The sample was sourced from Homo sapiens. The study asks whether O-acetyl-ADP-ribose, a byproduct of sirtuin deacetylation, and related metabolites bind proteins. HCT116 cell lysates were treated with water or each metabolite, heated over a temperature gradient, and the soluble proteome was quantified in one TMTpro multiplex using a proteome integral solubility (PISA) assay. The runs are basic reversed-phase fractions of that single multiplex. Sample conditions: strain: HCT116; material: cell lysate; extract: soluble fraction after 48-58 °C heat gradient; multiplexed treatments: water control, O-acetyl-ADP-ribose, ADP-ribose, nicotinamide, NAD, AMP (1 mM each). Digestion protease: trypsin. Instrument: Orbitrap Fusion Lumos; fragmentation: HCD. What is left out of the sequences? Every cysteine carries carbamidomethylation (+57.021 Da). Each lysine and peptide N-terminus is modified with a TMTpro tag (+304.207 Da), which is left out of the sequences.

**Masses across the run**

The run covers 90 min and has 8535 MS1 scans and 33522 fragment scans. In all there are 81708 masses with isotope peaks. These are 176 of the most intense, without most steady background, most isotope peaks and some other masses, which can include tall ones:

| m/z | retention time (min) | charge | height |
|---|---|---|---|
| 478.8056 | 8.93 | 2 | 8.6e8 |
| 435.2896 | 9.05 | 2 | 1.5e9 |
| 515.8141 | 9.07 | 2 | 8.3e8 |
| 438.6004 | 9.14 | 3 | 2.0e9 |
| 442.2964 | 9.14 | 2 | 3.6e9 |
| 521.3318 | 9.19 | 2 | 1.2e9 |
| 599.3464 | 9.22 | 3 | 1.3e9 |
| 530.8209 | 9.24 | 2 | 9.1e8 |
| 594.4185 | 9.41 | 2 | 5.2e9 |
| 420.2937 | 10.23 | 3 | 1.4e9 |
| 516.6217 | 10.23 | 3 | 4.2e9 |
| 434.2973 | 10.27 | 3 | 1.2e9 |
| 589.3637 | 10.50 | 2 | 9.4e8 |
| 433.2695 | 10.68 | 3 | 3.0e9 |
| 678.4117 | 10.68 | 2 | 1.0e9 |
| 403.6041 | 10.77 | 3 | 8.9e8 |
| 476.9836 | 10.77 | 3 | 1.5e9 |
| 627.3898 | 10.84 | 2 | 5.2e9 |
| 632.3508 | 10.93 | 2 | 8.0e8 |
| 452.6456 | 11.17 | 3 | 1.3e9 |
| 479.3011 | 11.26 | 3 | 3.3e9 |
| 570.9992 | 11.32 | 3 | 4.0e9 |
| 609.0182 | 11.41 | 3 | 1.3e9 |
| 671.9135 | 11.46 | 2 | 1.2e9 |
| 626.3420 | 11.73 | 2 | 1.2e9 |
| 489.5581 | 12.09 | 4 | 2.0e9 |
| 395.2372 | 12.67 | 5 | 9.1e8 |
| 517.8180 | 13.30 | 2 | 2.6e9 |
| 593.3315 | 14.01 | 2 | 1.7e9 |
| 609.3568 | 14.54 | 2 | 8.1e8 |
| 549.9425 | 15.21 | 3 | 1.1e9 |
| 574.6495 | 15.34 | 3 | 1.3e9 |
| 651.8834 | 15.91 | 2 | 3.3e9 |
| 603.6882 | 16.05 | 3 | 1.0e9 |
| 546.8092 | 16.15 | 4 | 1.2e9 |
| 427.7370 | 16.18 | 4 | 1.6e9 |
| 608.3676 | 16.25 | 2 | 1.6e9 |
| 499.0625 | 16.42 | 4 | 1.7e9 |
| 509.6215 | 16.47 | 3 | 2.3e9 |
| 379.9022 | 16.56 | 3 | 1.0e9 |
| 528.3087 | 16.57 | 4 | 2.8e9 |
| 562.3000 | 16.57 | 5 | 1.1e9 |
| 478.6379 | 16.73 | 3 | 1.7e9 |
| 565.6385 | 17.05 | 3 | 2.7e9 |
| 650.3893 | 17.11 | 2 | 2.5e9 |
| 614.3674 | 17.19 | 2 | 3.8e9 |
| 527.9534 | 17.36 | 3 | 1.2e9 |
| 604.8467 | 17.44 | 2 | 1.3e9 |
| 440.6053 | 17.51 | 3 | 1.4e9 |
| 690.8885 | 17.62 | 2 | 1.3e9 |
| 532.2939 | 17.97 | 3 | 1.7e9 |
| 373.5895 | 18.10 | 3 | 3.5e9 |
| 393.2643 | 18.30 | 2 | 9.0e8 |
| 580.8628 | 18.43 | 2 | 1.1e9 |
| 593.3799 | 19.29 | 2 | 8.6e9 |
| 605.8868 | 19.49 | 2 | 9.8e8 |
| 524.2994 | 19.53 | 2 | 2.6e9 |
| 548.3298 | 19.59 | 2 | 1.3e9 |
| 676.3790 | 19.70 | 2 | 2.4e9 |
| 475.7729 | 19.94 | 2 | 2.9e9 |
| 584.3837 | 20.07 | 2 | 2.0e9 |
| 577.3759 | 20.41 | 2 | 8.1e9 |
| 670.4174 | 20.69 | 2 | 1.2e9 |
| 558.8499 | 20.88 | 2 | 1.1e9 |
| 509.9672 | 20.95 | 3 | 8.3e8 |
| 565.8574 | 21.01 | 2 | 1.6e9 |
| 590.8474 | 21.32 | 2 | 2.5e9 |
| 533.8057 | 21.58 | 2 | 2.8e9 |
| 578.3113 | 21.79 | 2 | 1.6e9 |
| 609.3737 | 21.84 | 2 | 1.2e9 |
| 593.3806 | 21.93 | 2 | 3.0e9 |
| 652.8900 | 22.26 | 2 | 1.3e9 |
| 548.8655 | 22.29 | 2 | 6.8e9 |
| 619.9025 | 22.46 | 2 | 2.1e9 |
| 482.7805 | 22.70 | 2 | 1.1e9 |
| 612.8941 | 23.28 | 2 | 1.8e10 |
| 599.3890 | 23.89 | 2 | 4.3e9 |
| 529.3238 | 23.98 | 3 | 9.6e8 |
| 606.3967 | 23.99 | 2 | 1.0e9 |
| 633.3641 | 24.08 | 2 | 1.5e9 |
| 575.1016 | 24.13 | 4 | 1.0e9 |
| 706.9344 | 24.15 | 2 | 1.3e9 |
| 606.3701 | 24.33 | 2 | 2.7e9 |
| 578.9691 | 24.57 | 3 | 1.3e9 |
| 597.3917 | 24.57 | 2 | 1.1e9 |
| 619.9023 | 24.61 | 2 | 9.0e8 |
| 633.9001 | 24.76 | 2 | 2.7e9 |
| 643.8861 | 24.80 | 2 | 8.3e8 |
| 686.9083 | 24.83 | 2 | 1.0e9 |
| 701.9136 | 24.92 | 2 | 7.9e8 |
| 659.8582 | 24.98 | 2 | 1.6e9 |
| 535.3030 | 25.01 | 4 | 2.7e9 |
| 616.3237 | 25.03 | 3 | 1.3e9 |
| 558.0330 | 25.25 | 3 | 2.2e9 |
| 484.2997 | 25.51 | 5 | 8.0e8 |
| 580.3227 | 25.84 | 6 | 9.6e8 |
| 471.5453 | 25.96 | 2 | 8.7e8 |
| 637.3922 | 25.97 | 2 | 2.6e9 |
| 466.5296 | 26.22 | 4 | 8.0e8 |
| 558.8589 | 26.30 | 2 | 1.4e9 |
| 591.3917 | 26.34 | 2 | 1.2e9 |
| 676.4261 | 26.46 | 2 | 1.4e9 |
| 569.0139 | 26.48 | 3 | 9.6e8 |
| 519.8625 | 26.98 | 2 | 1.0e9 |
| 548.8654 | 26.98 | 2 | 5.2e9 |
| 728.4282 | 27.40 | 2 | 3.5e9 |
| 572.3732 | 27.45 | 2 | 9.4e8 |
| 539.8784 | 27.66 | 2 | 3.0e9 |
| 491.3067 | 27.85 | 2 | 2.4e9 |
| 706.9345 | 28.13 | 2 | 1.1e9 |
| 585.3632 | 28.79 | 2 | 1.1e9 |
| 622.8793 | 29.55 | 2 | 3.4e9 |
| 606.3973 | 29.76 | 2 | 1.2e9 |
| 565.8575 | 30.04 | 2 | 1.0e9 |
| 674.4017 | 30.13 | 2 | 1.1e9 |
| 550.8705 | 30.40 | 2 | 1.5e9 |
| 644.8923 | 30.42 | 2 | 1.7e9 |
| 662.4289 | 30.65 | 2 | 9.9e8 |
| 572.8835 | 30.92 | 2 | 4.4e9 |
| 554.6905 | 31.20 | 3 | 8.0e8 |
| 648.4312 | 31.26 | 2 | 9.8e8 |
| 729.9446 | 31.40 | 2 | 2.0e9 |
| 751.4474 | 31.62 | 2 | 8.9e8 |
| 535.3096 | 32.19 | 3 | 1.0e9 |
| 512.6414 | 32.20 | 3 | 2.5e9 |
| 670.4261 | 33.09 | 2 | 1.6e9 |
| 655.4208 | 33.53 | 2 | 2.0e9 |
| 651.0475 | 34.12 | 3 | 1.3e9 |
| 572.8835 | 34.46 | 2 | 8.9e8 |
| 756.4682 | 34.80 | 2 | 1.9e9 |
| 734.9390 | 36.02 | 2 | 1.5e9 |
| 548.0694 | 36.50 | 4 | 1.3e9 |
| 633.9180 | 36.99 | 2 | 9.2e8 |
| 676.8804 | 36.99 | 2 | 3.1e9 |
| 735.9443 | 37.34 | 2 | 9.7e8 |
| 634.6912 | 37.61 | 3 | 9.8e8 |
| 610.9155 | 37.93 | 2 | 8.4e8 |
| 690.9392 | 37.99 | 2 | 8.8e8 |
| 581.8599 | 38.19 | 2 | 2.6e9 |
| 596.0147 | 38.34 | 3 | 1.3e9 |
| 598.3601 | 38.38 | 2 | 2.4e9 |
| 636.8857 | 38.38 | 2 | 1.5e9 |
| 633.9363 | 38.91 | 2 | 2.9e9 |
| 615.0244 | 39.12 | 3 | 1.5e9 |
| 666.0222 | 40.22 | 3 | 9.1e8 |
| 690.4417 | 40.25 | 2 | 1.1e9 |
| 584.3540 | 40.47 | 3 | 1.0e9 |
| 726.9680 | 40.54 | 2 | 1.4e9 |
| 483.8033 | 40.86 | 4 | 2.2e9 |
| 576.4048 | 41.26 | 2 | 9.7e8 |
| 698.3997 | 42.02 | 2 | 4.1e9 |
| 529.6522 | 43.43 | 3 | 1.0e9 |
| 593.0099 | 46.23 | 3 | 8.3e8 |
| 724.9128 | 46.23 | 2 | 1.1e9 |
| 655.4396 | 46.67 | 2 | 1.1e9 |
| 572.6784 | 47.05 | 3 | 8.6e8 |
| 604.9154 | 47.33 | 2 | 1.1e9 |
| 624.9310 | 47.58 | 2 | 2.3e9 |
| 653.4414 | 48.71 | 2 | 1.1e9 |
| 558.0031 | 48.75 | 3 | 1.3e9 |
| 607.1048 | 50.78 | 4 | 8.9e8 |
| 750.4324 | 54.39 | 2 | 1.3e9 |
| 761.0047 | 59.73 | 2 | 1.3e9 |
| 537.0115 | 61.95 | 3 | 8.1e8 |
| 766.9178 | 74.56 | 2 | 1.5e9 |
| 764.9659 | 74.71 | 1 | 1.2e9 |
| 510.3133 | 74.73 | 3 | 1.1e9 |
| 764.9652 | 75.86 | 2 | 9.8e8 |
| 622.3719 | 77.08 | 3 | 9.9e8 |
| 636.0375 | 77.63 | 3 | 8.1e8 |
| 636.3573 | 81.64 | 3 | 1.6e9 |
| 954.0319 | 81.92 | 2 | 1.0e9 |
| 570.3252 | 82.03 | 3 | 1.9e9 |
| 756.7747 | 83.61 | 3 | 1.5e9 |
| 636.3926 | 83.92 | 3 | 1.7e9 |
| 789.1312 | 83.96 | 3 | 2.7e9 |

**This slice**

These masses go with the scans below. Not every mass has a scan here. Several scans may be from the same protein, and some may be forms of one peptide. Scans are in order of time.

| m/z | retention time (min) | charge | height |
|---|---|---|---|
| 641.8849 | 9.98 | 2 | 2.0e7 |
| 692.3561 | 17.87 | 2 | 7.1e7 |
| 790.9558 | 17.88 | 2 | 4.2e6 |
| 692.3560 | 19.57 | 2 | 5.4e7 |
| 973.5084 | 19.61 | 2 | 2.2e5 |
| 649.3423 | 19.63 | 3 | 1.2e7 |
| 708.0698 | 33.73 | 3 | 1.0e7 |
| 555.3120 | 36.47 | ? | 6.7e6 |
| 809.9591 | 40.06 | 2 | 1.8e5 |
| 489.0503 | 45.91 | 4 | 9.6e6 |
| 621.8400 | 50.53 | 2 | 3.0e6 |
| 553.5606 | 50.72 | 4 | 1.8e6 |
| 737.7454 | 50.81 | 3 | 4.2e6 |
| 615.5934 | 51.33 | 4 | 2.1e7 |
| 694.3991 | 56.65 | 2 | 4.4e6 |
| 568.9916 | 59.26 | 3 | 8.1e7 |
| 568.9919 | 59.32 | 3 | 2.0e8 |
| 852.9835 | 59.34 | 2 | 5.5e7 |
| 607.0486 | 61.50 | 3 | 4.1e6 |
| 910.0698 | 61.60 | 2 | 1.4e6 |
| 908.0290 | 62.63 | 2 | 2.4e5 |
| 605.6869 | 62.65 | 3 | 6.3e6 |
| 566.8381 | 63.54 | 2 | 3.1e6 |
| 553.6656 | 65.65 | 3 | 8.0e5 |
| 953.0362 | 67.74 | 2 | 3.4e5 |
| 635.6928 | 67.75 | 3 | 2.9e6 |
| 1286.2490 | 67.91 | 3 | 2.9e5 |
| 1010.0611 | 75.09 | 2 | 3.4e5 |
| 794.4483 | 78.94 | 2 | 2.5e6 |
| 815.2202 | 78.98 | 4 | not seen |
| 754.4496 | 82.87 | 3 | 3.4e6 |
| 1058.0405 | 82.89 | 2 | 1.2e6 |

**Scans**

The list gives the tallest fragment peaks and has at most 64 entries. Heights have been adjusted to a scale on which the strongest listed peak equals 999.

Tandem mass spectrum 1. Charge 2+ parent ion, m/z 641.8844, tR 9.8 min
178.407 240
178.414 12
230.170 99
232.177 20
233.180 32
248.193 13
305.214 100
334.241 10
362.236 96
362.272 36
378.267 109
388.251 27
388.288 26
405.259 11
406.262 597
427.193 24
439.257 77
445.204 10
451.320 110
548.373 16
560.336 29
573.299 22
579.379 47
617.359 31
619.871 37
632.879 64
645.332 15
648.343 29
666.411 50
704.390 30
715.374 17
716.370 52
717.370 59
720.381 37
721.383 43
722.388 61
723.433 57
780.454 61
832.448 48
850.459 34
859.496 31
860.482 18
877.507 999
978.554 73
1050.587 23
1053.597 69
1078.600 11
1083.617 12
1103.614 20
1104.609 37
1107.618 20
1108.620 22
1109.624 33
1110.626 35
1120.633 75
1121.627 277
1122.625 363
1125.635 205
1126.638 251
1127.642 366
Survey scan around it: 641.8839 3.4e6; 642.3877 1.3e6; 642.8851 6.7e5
Ranked matches:
- TPGGSQK: 99%
Fragment assignments:
877.507 y6
406.262 b1
451.320 y1
378.267 a1
305.214 intact tag
439.257 y6^2+
632.879 p-H2O^2+
780.454 y5
723.433 y4
666.411 y3
832.448 b6
579.379 y2
859.496 y6-H2O
617.359 b4
704.390 b5
560.336 b3
427.193 internal PGGSQ
860.482 y6-NH3

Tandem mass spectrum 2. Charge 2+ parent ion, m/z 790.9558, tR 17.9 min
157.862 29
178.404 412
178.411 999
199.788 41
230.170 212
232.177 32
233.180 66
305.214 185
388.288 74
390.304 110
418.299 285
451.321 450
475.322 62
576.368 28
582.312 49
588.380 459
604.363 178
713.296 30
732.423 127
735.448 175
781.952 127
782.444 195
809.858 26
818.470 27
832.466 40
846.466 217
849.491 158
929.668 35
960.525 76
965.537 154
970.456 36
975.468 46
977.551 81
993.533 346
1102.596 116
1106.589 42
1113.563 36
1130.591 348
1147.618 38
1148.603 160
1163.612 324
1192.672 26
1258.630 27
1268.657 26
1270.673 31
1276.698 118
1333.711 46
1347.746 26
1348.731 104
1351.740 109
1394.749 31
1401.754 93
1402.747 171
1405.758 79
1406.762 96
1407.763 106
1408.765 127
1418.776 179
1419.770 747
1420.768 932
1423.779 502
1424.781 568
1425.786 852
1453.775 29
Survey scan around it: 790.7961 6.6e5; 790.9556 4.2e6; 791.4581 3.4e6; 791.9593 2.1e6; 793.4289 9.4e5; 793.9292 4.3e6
Ranked matches:
- LGEQNFHK: 99%
Fragment assignments:
588.380 y2
451.321 y1
1130.591 b7
993.533 b6
1163.612 y7
418.299 b1
846.466 b5
782.444 p-NH3^2+
305.214 intact tag
604.363 b3
735.448 y3
849.491 y4
965.537 a6
732.423 b4
781.952 p-H2O^2+
1102.596 a7
390.304 a1
977.551 y5
960.525 y5-NH3
475.322 b2
582.312 y7^2+
1106.589 y6
832.466 y4-NH3
1113.563 b7-NH3
576.368 a3
818.470 a5

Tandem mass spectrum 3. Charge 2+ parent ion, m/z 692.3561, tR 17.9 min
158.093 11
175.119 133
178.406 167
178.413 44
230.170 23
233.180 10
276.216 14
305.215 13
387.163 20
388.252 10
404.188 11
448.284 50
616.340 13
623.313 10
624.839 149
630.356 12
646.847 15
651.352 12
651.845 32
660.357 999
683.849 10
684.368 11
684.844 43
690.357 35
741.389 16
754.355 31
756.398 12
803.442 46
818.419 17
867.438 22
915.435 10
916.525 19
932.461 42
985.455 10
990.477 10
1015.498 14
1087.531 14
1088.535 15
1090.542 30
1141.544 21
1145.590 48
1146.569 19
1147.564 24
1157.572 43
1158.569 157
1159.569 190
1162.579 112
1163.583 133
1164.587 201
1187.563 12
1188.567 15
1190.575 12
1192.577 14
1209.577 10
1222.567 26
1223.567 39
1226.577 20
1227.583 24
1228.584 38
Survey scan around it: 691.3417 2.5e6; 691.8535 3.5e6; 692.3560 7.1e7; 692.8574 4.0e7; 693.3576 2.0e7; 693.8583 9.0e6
Ranked matches:
- M[Oxidation]NGMLLNDR: 90%
Fragment assignments:
660.357 p-CH4SO^2+
175.119 y1
1145.590 b8-CH4SO
803.442 b5-CH4SO
932.461 y8
690.357 b4-CH4SO
754.355 b4
867.438 b5
387.163 y3-NH3
916.525 b6-CH4SO
818.419 y7
305.215 intact tag
630.356 y5
404.188 y3
158.093 y1-NH3
915.435 y8-NH3
623.313 b3

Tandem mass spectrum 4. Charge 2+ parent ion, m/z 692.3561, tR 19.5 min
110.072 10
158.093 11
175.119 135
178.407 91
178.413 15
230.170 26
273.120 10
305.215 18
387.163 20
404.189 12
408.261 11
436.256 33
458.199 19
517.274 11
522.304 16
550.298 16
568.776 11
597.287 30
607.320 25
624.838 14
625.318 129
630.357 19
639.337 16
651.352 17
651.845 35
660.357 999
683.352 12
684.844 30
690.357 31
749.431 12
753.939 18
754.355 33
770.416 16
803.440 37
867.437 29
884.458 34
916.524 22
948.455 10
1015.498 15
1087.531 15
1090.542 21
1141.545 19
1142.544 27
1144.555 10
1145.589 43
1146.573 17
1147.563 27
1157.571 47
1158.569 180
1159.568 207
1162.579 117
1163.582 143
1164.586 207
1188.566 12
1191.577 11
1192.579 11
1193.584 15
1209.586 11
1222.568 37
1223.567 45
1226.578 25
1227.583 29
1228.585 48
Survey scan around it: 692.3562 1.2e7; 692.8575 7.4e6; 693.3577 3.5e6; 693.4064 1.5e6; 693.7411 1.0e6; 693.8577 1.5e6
The same precursor as scan 3, but 2 min later. A modification may sit on another residue here, which would move the fragments between the two sites. Shared peaks include scan 3's b4, b5, y1, y3 and y5.
Ranked matches:
- MNGM[Oxidation]LLNDR: 90%
Fragment assignments:
660.357 p-CH4SO^2+
175.119 y1
1145.589 b8-CH4SO
803.440 b5-CH4SO
884.458 y8-CH4SO
436.256 b1
754.355 b4
690.357 b4-CH4SO
867.437 b5
607.320 b3
916.524 b6-CH4SO
387.163 y3-NH3
630.357 y5
305.215 intact tag
550.298 b2
770.416 y7-CH4SO
522.304 a2
1193.584 b8-H2O 13C2
404.189 y3
683.352 p-H2O^2+
517.274 y4
1192.579 b8-H2O 13C
158.093 y1-NH3
1209.586 b8
1191.577 b8-H2O
408.261 a1
273.120 y2-NH3
948.455 y8

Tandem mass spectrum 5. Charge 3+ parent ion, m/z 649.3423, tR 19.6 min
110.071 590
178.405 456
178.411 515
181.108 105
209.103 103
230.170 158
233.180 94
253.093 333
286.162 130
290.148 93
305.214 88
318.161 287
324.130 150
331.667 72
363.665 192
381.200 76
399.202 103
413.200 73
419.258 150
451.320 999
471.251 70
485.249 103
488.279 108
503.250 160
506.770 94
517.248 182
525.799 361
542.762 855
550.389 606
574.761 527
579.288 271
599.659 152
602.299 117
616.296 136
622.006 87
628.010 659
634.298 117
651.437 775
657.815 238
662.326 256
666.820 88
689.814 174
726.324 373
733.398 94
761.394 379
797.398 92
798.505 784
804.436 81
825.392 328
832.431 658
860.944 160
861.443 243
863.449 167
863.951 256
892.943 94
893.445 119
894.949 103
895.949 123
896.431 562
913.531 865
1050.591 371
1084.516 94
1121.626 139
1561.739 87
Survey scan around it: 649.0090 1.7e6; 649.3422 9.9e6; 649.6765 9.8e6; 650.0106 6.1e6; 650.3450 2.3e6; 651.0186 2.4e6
Ranked matches:
- NCM[Oxidation]VAHDFTVK: 99%
Fragment assignments:
451.320 y1
913.531 y5
798.505 y4
651.437 y3
628.010 p-CH4SO^3+
832.431 b5-CH4SO
550.389 y2
110.071 imm(H)
896.431 b5
574.761 b7^2+
761.394 b4-CH4SO
726.324 b3
1050.591 y6
525.799 y6^2+
253.093 internal HD
825.392 b4
579.288 b2
662.326 b3-CH4SO
517.248 b6^2+
689.814 b9-H2O^2+
324.130 internal AHD
419.258 b1
1121.626 y7
181.108 internal AH-CO
209.103 internal AH
1084.516 b7-CH4SO
797.398 a4
305.214 intact tag

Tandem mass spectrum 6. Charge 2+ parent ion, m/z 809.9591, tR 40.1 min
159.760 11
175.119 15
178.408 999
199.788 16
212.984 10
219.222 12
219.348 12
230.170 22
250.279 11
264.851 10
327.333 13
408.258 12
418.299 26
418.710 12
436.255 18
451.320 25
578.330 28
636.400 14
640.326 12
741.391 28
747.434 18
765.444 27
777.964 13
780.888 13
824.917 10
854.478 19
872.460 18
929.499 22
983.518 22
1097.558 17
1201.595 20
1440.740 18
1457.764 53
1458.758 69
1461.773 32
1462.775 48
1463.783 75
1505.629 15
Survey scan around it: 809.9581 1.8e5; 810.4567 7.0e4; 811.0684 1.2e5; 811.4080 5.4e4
Ranked matches:
- MAAYIENAK: 90%
Fragment assignments:
741.391 b4
578.330 b3
765.444 y4
451.320 y1
983.518 b6
854.478 b5
747.434 y4-H2O
436.255 b1
1097.558 b7
636.400 y3
408.258 a1

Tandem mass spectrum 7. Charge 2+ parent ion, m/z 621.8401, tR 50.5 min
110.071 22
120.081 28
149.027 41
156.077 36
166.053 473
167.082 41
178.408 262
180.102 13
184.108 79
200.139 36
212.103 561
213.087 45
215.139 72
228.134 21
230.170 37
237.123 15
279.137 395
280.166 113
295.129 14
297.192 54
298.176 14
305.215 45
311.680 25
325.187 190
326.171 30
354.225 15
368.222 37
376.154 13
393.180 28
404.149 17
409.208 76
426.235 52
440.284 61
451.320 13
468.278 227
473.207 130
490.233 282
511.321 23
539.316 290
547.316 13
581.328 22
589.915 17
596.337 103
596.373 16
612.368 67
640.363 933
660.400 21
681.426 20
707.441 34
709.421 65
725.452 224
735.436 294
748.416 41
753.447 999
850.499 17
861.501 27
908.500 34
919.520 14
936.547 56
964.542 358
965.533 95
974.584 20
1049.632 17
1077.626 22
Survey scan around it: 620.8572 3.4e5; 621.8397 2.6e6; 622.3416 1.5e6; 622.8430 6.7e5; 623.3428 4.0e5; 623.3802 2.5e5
Ranked matches:
- YATLPNIM[Oxidation]: 99%
Fragment assignments:
753.447 b4
640.363 b3
212.103 internal PN
166.053 y1
279.137 y2
964.542 b6
735.436 b4-H2O
539.316 b2
490.233 y4
468.278 b1
725.452 a4
325.187 internal LPN
473.207 y4-NH3
184.108 internal PN-CO
215.139 y2-CH4SO
612.368 a3
440.284 a1
936.547 a6
426.235 y4-CH4SO
305.215 intact tag
200.139 internal NI-CO
393.180 y3
511.321 a2
1077.626 b7
228.134 internal NI
1049.632 a7
850.499 b5
376.154 y3-NH3

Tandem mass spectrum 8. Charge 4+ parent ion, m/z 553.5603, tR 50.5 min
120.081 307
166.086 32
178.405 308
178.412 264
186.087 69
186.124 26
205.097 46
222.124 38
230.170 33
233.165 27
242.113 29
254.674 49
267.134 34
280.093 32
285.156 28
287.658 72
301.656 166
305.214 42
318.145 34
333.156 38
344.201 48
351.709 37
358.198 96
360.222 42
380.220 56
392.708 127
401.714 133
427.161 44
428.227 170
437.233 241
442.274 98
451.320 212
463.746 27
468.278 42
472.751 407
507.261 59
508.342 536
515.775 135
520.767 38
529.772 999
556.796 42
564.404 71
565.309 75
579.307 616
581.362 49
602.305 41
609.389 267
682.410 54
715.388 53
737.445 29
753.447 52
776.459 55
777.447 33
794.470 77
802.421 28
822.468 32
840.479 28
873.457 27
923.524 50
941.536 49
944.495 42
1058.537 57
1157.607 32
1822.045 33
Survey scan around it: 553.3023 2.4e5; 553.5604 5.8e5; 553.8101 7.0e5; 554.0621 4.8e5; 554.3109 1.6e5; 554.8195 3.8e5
Ranked matches:
- HCLSAANVIFGQTGK: 99%
Fragment assignments:
529.772 b7^2+
579.307 b8^2+
508.342 y2
472.751 b6^2+
120.081 imm(F)
609.389 y3
437.233 b5^2+
451.320 y1
428.227 b5-H2O^2+
301.656 b2^2+
401.714 b4^2+
392.708 b4-H2O^2+
442.274 b1
358.198 b3^2+
794.470 y5
186.087 internal AN
1058.537 b7
776.459 y5-H2O
715.388 b3
923.524 y6-H2O
254.674 y2^2+
941.536 y6
205.097 internal FG
360.222 y4-H2O^2+
944.495 b6
305.214 intact tag
602.305 b2
333.156 internal FGQ
520.767 b7-H2O^2+
777.447 y5-NH3
1157.607 b8
737.445 y4
285.156 internal ANV
802.421 b4
873.457 b5
463.746 b6-H2O^2+

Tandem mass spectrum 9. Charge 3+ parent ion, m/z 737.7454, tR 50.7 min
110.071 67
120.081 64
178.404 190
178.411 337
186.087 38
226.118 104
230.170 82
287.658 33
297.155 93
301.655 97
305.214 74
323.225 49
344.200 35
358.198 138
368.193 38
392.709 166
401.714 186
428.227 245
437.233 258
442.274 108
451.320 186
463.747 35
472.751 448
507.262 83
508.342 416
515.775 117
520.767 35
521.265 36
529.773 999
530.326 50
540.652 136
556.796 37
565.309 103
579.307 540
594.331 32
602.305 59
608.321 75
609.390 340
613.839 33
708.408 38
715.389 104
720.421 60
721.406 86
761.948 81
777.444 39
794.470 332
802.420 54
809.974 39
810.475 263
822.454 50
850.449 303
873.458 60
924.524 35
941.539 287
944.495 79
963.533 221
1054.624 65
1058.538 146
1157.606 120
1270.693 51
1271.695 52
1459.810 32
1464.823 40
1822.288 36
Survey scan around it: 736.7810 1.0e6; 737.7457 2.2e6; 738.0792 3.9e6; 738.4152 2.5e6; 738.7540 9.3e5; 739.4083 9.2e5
Same neutral mass as scan 8, at another charge and at about the same time. The peaks in common include that scan's b7^2+, b8, b8^2+, y1, y2, y3, y5 and y6.
Ranked matches:
- HCLSAANVIFGQTGK: 99%
Fragment assignments:
529.773 b7^2+
579.307 b8^2+
472.751 b6^2+
508.342 y2
609.390 y3
794.470 y5
941.539 y6
437.233 b5^2+
428.227 b5-H2O^2+
401.714 b4^2+
451.320 y1
392.709 b4-H2O^2+
1058.538 b7
358.198 b3^2+
1157.606 b8
442.274 b1
715.389 b3
301.655 b2^2+
944.495 b6
305.214 intact tag
110.071 imm(H)
1054.624 y7
120.081 imm(F)
873.458 b5
720.421 y4-NH3
602.305 b2
802.420 b4
1271.695 b9 13C
1270.693 b9
777.444 y5-NH3
186.087 internal AN
521.265 b7-H2O^2+ 13C
463.747 b6-H2O^2+
520.767 b7-H2O^2+

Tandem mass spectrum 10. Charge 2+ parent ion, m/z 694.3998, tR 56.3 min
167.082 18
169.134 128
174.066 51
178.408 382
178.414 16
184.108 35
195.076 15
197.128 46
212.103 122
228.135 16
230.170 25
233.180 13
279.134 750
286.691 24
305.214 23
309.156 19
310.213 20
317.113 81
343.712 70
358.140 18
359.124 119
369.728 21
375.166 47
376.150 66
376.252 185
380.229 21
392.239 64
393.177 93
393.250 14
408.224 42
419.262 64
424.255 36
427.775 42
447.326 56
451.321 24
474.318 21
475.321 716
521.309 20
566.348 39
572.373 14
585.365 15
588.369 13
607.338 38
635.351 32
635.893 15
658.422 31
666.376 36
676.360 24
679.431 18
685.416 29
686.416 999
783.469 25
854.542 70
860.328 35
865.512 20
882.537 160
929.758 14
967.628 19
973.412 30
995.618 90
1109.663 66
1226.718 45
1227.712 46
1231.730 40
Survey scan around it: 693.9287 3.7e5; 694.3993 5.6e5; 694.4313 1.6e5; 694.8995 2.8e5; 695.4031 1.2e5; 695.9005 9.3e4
Ranked matches:
- AVPNPVINPY: 99%
Fragment assignments:
686.416 b4
279.134 y2
475.321 b2
376.252 b1
882.537 b6
169.134 internal VP-CO
212.103 internal PN
393.177 y3
995.618 b7
854.542 a6
1109.663 b8
376.150 y3-NH3
447.326 a2
375.166 y3-H2O
197.128 internal VP
408.224 internal VPNP
424.255 internal NPVI
184.108 internal PN-CO
635.351 internal PNPVIN
658.422 a4
783.469 b5
305.214 intact tag
521.309 internal PNPVI
865.512 b6-NH3
310.213 internal PVI
309.156 internal PNP
967.628 a7
228.135 internal IN
572.373 b3

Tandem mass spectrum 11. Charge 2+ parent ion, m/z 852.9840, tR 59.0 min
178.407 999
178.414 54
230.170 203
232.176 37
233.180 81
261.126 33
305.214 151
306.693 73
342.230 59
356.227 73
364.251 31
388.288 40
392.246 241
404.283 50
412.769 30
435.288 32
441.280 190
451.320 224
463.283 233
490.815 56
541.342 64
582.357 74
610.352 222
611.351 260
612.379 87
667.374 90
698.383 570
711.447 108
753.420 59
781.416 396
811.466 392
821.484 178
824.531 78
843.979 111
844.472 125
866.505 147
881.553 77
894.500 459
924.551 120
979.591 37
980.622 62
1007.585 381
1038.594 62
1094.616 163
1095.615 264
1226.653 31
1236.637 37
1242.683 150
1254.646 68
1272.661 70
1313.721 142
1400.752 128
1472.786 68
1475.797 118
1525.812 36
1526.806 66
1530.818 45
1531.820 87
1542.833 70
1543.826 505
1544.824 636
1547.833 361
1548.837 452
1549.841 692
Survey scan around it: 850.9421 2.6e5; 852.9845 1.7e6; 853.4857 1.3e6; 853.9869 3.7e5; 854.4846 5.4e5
Ranked matches:
- SAFGNILSCK: 99%
Fragment assignments:
698.383 y3
894.500 b6
781.416 b5
811.466 y4
1007.585 b7
1095.615 y7
611.351 y2
392.246 b1
463.283 b2
451.320 y1
610.352 b3
1094.616 b8
305.214 intact tag
1242.683 y8
866.505 a6
1313.721 y9
844.472 p-NH3^2+
924.551 y5
843.979 p-H2O^2+
667.374 b4
582.357 a3
1254.646 b9
1038.594 y6
753.420 a5
1236.637 b9-H2O
979.591 a7
435.288 a2
364.251 a1
1226.653 a9

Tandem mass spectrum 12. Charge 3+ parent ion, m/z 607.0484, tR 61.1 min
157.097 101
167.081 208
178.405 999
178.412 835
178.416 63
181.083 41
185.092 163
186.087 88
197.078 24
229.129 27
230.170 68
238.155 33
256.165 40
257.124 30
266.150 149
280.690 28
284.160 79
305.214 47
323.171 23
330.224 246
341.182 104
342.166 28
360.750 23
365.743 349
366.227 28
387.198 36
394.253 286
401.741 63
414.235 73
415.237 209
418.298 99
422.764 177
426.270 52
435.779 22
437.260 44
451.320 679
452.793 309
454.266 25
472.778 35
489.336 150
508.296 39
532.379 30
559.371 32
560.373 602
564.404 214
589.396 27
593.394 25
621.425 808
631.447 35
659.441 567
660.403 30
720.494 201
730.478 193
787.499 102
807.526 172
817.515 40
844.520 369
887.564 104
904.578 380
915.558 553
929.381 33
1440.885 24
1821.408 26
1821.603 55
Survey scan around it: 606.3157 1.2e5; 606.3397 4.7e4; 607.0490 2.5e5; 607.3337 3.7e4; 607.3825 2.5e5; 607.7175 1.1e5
Ranked matches:
- LAAVAGGAPSVGIK: 99%
Fragment assignments:
621.425 y3
451.320 y1
560.373 b3
659.441 b4
915.558 b8
904.578 y6
844.520 b7
452.793 y6^2+
564.404 y2
167.081 internal PS-H2O
720.494 y4
730.478 b5
807.526 y5
185.092 internal PS
489.336 b2
266.150 internal PSV-H2O
341.182 internal PSVG
887.564 a8
787.499 b6
157.097 internal VG
418.298 b1
186.087 internal AGG
284.160 internal PSV
305.214 intact tag
631.447 a4
532.379 a3
257.124 internal AGGA
454.266 internal PSVGI
360.750 y4^2+

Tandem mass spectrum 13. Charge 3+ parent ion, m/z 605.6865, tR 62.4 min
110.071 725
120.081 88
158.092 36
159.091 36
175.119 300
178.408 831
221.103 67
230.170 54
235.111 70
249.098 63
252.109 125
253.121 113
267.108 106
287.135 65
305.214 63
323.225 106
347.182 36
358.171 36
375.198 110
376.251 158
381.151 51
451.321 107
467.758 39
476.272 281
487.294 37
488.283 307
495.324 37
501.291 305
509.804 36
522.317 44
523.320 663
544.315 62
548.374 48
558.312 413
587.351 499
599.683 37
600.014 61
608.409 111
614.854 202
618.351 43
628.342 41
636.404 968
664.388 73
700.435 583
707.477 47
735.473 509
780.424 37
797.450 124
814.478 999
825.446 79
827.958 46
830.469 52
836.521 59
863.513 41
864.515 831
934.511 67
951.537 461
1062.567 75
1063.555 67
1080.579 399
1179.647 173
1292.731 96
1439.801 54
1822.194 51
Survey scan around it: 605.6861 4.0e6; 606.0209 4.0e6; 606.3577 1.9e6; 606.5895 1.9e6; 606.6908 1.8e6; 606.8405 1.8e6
Ranked matches:
- AFLVEHNLVLAER: 99%
Fragment assignments:
814.478 y7
636.404 b3
864.515 b5
110.071 imm(H)
523.320 b2
700.435 y6
735.473 b4
587.351 y5
951.537 y8
558.312 b7^2+
1080.579 y9
488.283 y4
501.291 b6^2+
175.119 y1
476.272 y8^2+
614.854 b8^2+
1179.647 y10
376.251 b1
252.109 internal HN
797.450 y7-NH3
608.409 a3
375.198 y3
267.108 internal EH
1292.731 y11
120.081 imm(F)
1062.567 y9-H2O
664.388 b9^2+
934.511 y8-NH3
1063.555 y9-NH3
287.135 y2-NH3
249.098 internal EH-H2O
305.214 intact tag
600.014 p-NH3^3+
836.521 a5
1439.801 y12
381.151 internal EHN
707.477 a4
467.758 y8-NH3^2+
599.683 p-H2O^3+
495.324 a2
358.171 y3-NH3
158.092 y1-NH3

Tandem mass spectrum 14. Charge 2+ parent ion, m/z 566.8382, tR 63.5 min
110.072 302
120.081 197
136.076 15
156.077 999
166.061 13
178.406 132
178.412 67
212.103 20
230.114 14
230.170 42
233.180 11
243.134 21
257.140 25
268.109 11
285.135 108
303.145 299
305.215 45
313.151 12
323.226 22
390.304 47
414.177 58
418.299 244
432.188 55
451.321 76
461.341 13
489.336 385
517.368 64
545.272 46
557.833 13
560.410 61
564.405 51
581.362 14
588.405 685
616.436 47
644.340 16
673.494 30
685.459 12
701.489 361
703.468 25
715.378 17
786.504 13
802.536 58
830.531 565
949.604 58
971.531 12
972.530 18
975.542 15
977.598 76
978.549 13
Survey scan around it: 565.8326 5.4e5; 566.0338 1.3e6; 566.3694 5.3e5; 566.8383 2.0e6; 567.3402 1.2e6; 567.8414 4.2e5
Ranked matches:
- LAVIEFH: 99%
Fragment assignments:
156.077 y1
588.405 b3
830.531 b5
489.336 b2
701.489 b4
110.072 imm(H)
303.145 y2
418.299 b1
120.081 imm(F)
285.135 y2-H2O
977.598 b6
560.410 a3
949.604 a6
802.536 a5
414.177 y3-H2O
432.188 y3
390.304 a1
545.272 y4
305.215 intact tag
673.494 a4
243.134 internal IE
715.378 y6
644.340 y5
557.833 p-H2O^2+
461.341 a2

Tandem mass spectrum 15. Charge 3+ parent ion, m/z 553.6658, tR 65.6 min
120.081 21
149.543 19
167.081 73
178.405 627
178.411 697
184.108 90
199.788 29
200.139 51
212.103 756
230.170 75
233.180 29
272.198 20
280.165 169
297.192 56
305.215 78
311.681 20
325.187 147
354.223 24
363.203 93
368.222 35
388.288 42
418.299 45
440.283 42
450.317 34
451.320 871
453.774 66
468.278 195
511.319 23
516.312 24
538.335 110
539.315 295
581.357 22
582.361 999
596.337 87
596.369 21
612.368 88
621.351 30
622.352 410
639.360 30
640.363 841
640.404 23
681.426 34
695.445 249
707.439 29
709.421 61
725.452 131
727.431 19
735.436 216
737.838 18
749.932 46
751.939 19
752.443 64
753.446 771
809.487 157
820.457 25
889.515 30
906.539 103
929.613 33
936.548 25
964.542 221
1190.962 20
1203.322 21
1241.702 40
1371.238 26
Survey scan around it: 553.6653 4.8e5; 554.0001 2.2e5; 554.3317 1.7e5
Relative to scan 7, the neutral mass is about 416.31 Da heavier. Recurring here: that scan's b1, b2, b3, b4 and b6. Shifted by that mass: scan 7's y1 to 582.361 (y2 here), y2 to 695.445 (y3 here), y3 to 809.487 (y4 here), y4 to 906.539 (y5 here).
Ranked matches:
- YATLPNIMK: 99%
Fragment assignments:
582.361 y2
451.320 y1
640.363 b3
753.446 b4
212.103 internal PN
622.352 b3-H2O
539.315 b2
695.445 y3
964.542 b6
735.436 b4-H2O
468.278 b1
809.487 y4
325.187 internal LPN
725.452 a4
906.539 y5
184.108 internal PN-CO
612.368 a3
305.215 intact tag
453.774 y5^2+
440.283 a1
889.515 y5-NH3
936.548 a6
511.319 a2

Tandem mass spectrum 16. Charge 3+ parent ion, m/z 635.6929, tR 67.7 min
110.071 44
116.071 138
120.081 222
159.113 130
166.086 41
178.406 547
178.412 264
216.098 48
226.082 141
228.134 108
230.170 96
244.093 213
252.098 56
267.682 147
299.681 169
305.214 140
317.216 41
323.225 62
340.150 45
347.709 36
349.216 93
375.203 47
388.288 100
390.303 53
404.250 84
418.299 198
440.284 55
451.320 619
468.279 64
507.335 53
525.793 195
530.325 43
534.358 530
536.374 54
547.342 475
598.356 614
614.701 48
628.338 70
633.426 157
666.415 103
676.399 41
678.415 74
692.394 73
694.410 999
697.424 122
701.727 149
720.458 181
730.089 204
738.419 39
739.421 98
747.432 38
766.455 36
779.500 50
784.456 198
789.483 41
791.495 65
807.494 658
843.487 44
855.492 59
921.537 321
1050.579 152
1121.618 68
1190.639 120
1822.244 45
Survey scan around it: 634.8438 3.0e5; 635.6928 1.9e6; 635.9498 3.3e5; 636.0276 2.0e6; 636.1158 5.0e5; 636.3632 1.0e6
Ranked matches:
- IEFLNEASVM[Oxidation]K: 99%
Fragment assignments:
694.410 b3
807.494 b4
451.320 y1
598.356 y2
534.358 y2-CH4SO
547.342 b2
921.537 b5
120.081 imm(F)
244.093 internal NE
418.299 b1
784.456 y4
720.458 y4-CH4SO
299.681 y2^2+
633.426 y3-CH4SO
1050.579 b6
267.682 y2-CH4SO^2+
226.082 internal NE-H2O
305.214 intact tag
697.424 y3
1190.639 b8-H2O
228.134 internal LN
666.415 a3
349.216 y3^2+
1121.618 b7
791.495 y5-CH4SO
855.492 y5
390.303 a1
779.500 a4
216.098 internal NE-CO
375.203 internal FLN
317.216 y3-CH4SO^2+
789.483 b4-H2O
676.399 b3-H2O

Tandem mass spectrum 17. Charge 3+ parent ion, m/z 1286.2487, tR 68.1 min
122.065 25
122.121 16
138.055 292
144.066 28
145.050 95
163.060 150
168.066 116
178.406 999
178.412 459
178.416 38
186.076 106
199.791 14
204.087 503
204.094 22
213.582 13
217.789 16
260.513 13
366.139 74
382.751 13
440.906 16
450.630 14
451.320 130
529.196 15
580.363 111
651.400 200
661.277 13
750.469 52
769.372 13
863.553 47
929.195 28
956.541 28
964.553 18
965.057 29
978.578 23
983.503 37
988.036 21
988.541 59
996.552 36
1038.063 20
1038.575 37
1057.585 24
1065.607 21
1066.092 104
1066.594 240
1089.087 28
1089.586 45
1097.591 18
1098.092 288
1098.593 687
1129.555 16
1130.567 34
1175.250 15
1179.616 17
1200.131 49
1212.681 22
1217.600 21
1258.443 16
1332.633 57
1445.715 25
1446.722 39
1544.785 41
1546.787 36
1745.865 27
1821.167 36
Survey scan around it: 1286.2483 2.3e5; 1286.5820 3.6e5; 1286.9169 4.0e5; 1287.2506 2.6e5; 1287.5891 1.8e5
Ranked matches:
- N[Glycan:HexNAc2Hex9]M[Oxidation]TLFSDLVAEK: 90%
Fragment assignments:
1098.593 Y1^2+ 13C
204.087 oxonium HexNAc
138.055 oxonium HexNAc fragment
1098.092 Y1^2+
651.400 y3
451.320 y1
168.066 oxonium HexNAc-2H2O
580.363 y2
186.076 oxonium HexNAc-H2O
366.139 oxonium HexHexNAc
750.469 y4
863.553 y5
996.552 Y0^2+
144.066 oxonium HexNAc fragment
978.578 y6
1212.681 y8
1065.607 y7
1129.555 b7

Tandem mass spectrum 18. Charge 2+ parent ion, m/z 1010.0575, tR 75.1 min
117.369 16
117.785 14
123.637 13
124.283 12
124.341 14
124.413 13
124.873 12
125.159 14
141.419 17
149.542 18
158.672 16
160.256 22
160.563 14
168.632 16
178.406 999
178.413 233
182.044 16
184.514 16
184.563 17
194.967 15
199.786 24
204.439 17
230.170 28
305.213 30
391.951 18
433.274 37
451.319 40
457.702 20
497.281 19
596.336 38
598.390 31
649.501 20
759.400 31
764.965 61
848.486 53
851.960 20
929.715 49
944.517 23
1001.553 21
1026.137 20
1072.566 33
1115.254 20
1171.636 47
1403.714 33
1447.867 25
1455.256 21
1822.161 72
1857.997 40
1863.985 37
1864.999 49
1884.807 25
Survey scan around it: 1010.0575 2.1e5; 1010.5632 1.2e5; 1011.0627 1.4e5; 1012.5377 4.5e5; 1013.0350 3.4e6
Ranked matches:
- QYYALEVSYFK: 90%
Fragment assignments:
848.486 y4
1171.636 b7
451.319 y1
596.336 b2
433.274 b1
1072.566 b6
1403.714 b9-H2O
759.400 b3
598.390 y2
305.213 intact tag
1001.553 p-NH3^2+

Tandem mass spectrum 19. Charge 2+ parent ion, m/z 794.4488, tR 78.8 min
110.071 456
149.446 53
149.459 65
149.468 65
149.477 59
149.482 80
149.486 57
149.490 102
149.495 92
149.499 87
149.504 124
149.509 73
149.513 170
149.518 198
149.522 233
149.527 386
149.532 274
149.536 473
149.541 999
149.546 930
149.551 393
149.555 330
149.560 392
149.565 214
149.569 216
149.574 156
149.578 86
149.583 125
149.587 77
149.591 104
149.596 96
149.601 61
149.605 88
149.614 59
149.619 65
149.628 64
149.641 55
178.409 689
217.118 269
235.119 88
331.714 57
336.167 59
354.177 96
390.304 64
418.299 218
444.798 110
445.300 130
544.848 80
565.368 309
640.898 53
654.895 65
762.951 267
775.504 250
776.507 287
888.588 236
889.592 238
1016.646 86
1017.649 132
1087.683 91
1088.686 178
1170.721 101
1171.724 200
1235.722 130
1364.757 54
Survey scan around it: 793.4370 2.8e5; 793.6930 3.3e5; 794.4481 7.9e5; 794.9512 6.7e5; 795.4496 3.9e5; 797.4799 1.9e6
Ranked matches:
- LFPLIQAM[Oxidation]HPT: 99%
Fragment assignments:
110.071 imm(H)
565.368 b2
217.118 y2
775.504 b4
889.592 b5 13C
888.588 b5
418.299 b1
1170.721 b8-CH4SO
354.177 y3
1087.683 b7
1016.646 b6
390.304 a1
336.167 y3-H2O

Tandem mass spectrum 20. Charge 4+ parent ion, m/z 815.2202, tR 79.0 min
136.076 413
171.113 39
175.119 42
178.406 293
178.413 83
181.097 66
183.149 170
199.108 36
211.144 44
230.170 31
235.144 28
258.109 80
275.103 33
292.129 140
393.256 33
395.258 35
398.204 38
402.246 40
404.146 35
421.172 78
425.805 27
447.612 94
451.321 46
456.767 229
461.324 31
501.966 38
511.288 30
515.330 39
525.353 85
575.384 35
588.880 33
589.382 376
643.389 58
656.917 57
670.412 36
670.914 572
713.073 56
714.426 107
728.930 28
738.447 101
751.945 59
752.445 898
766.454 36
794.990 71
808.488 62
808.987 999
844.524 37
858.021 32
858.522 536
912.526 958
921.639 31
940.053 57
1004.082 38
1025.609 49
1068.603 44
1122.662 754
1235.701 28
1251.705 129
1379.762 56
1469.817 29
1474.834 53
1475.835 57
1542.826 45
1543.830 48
Ranked matches:
- KLAQQYYLVYQEPIPTAQLVQR: 99%
Fragment assignments:
808.987 b8^2+
912.526 y8
752.445 b7^2+
1122.662 y10
670.914 b6^2+
858.522 b9^2+
136.076 imm(Y)
589.382 b5^2+
456.767 y8^2+
183.149 internal PI-CO
292.129 internal QY
1251.705 y11
714.426 y6
525.353 b4^2+
258.109 internal QE
421.172 internal YQE
181.097 internal PT-H2O
643.389 y5
940.053 b10^2+
1379.762 y12
1025.609 y9
1543.830 y13 13C
1542.826 y13
1068.603 b12^2+
211.144 internal PI
175.119 y1
402.246 y3
515.330 y4
171.113 internal PT-CO
1004.082 b11^2+
398.204 internal PTAQ
199.108 internal PT
461.324 b3^2+
921.639 b3
511.288 internal PTAQL
425.805 b2^2+

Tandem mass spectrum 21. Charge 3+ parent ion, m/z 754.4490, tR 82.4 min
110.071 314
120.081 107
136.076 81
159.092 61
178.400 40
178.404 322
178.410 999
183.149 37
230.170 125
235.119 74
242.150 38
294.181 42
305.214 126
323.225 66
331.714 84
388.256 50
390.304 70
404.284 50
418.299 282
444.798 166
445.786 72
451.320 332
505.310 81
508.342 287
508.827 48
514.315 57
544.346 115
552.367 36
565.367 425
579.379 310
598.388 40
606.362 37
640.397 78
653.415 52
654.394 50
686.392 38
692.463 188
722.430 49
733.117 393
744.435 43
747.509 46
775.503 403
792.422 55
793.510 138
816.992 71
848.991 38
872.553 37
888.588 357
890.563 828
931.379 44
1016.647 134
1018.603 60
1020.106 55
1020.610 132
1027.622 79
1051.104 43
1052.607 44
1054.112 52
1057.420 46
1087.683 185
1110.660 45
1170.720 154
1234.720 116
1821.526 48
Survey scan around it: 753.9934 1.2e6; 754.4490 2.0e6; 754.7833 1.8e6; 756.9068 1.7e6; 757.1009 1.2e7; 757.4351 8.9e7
Relative to scan 19, this peptide measures about 673.44 Da heavier. Shared peaks include scan 19's b1, b2, b4, b5, b6 and b7. Moved by the same mass: scan 19's y2 to 890.563 (y6 here), y3 to 1027.622 (y7 here).
Ranked matches:
- LFPLIQAM[Oxidation]HPTLAGK: 99%
Fragment assignments:
890.563 y6
565.367 b2
775.503 b4
733.117 p-CH4SO^3+
888.588 b5
451.320 y1
110.071 imm(H)
579.379 y3
508.342 y2
418.299 b1
692.463 y4
1087.683 b7
1170.720 b8-CH4SO
793.510 y5
1016.647 b6
305.214 intact tag
1234.720 b8
120.081 imm(F)
505.310 y7-H2O^2+
1027.622 y7
235.119 internal HP
445.786 y6^2+
816.992 y13-CH4SO^2+
390.304 a1
514.315 y7^2+
388.256 y5-H2O^2+
747.509 a4
1110.660 y8-CH4SO
242.150 internal IQ
686.392 b9^2+
848.991 y13^2+
872.553 y6-H2O

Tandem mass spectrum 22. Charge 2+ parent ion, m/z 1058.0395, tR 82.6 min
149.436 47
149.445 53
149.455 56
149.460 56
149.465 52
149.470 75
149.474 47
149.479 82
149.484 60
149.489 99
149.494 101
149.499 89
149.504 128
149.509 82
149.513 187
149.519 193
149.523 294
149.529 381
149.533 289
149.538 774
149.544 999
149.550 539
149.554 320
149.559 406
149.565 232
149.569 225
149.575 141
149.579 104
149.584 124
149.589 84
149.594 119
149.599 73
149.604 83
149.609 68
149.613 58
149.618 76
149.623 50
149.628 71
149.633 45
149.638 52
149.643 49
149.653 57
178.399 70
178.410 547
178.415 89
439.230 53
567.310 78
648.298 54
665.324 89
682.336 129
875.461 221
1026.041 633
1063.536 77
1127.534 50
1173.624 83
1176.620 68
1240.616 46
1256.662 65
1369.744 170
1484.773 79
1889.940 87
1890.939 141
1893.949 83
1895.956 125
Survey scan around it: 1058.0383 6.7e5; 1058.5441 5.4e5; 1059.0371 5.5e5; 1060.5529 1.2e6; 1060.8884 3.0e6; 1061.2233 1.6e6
Ranked matches:
- FDDLM[Oxidation]ANIPLPEYTR: 90%
Fragment assignments:
1026.041 p-CH4SO^2+
875.461 y7
1369.744 y12-CH4SO
682.336 b3
665.324 y5
1173.624 y10
1484.773 y13-CH4SO
567.310 b2
1063.536 b7-CH4SO
1176.620 b8-CH4SO
1256.662 y11-CH4SO
648.298 y5-NH3
439.230 y3
1127.534 b7
1240.616 b8

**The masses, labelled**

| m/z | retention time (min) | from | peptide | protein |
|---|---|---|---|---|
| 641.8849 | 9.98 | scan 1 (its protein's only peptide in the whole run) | TPGGSQK | U2SURP (rests on one peptide) |
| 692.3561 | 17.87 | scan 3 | M[Oxidation]NGMLLNDR | PABPC1 (or a close relative) |
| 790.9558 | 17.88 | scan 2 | LGEQNFHK | COL6A2 |
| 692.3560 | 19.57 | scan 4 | MNGM[Oxidation]LLNDR | PABPC1 (or a close relative) |
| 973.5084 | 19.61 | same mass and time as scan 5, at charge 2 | NCM[Oxidation]VAHDFTVK | INSR |
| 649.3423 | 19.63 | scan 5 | NCM[Oxidation]VAHDFTVK | INSR |
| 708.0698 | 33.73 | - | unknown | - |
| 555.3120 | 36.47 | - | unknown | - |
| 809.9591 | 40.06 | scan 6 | MAAYIENAK | COPS5 |
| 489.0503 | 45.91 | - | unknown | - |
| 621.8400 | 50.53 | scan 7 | YATLPNIM[Oxidation] | ETFB |
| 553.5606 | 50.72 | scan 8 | HCLSAANVIFGQTGK | KIFBP |
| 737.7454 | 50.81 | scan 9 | HCLSAANVIFGQTGK | KIFBP |
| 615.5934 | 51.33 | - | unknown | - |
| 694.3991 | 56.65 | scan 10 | AVPNPVINPY | PABPC1 |
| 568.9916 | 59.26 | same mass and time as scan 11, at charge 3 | SAFGNILSCK | PABPC1 (or a close relative) |
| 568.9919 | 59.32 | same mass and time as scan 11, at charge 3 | SAFGNILSCK | PABPC1 (or a close relative) |
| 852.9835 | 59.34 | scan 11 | SAFGNILSCK | PABPC1 (or a close relative) |
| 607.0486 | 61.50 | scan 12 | LAAVAGGAPSVGIK | PSMA2 |
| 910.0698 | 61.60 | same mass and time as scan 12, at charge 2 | LAAVAGGAPSVGIK | PSMA2 |
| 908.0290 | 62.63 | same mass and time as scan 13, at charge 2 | AFLVEHNLVLAER | KDM3A |
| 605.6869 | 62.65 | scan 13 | AFLVEHNLVLAER | KDM3A |
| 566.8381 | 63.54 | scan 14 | LAVIEFH | KIFBP |
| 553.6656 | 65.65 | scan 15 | YATLPNIMK | ETFB |
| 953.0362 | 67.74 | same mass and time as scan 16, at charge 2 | IEFLNEASVM[Oxidation]K | INSR (or a close relative) |
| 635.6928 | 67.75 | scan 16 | IEFLNEASVM[Oxidation]K | INSR (or a close relative) |
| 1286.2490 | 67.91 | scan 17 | N[Glycan:HexNAc2Hex9]M[Oxidation]TLFSDLVAEK | COL6A2 |
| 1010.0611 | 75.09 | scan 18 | QYYALEVSYFK | COPS5 |
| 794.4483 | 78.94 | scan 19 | LFPLIQAM[Oxidation]HPT | PABPC1 (or a close relative) |
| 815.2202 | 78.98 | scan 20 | KLAQQYYLVYQEPIPTAQLVQR | PSMA2 |
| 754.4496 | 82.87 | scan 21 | LFPLIQAM[Oxidation]HPTLAGK | PABPC1 (or a close relative) |
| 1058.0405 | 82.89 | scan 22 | FDDLM[Oxidation]ANIPLPEYTR | KDM3A |

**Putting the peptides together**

- Scans 2 and 17: 2 peptides of Collagen alpha-2(VI) chain (COL6A2, P12110). These scans cover residues 785-796 and 844-851 of its 1019 residues.
- Scans 3, 4, 10, 11, 19 and 21: 5 peptides of Polyadenylate-binding protein 1 (PABPC1, P11940). These scans cover residues 120-129, 158-166, 391-400 and 566-580 of its 636 residues. 4 of the peptides could also come from a close relative.
- Scans 5 and 16: 2 peptides of Insulin receptor (INSR, P06213). These scans cover residues 1069-1079 and 1164-1174 of its 1382 residues. 1 of the peptides could also come from a close relative.
- Scans 6 and 18: 2 peptides of COP9 signalosome complex subunit 5 (COPS5, Q92905). These scans cover residues 117-125 and 220-230 of its 334 residues.
- Scans 7 and 15: 2 peptides of Electron transfer flavoprotein subunit beta (ETFB, P38117). These scans cover residues 192-200 of its 255 residues.
- Scans 8, 9 and 14: 2 peptides of KIF-binding protein (KIFBP, Q96EK5). These scans cover residues 94-100 and 271-285 of its 621 residues.
- Scans 12 and 20: 2 peptides of Proteasome subunit alpha type-2 (PSMA2, P25787). These scans cover residues 26-39 and 92-113 of its 234 residues.
- Scans 13 and 22: 2 peptides of Lysine-specific demethylase 3A (KDM3A, Q9Y4C1). These scans cover residues 87-99 and 1062-1076 of its 1321 residues.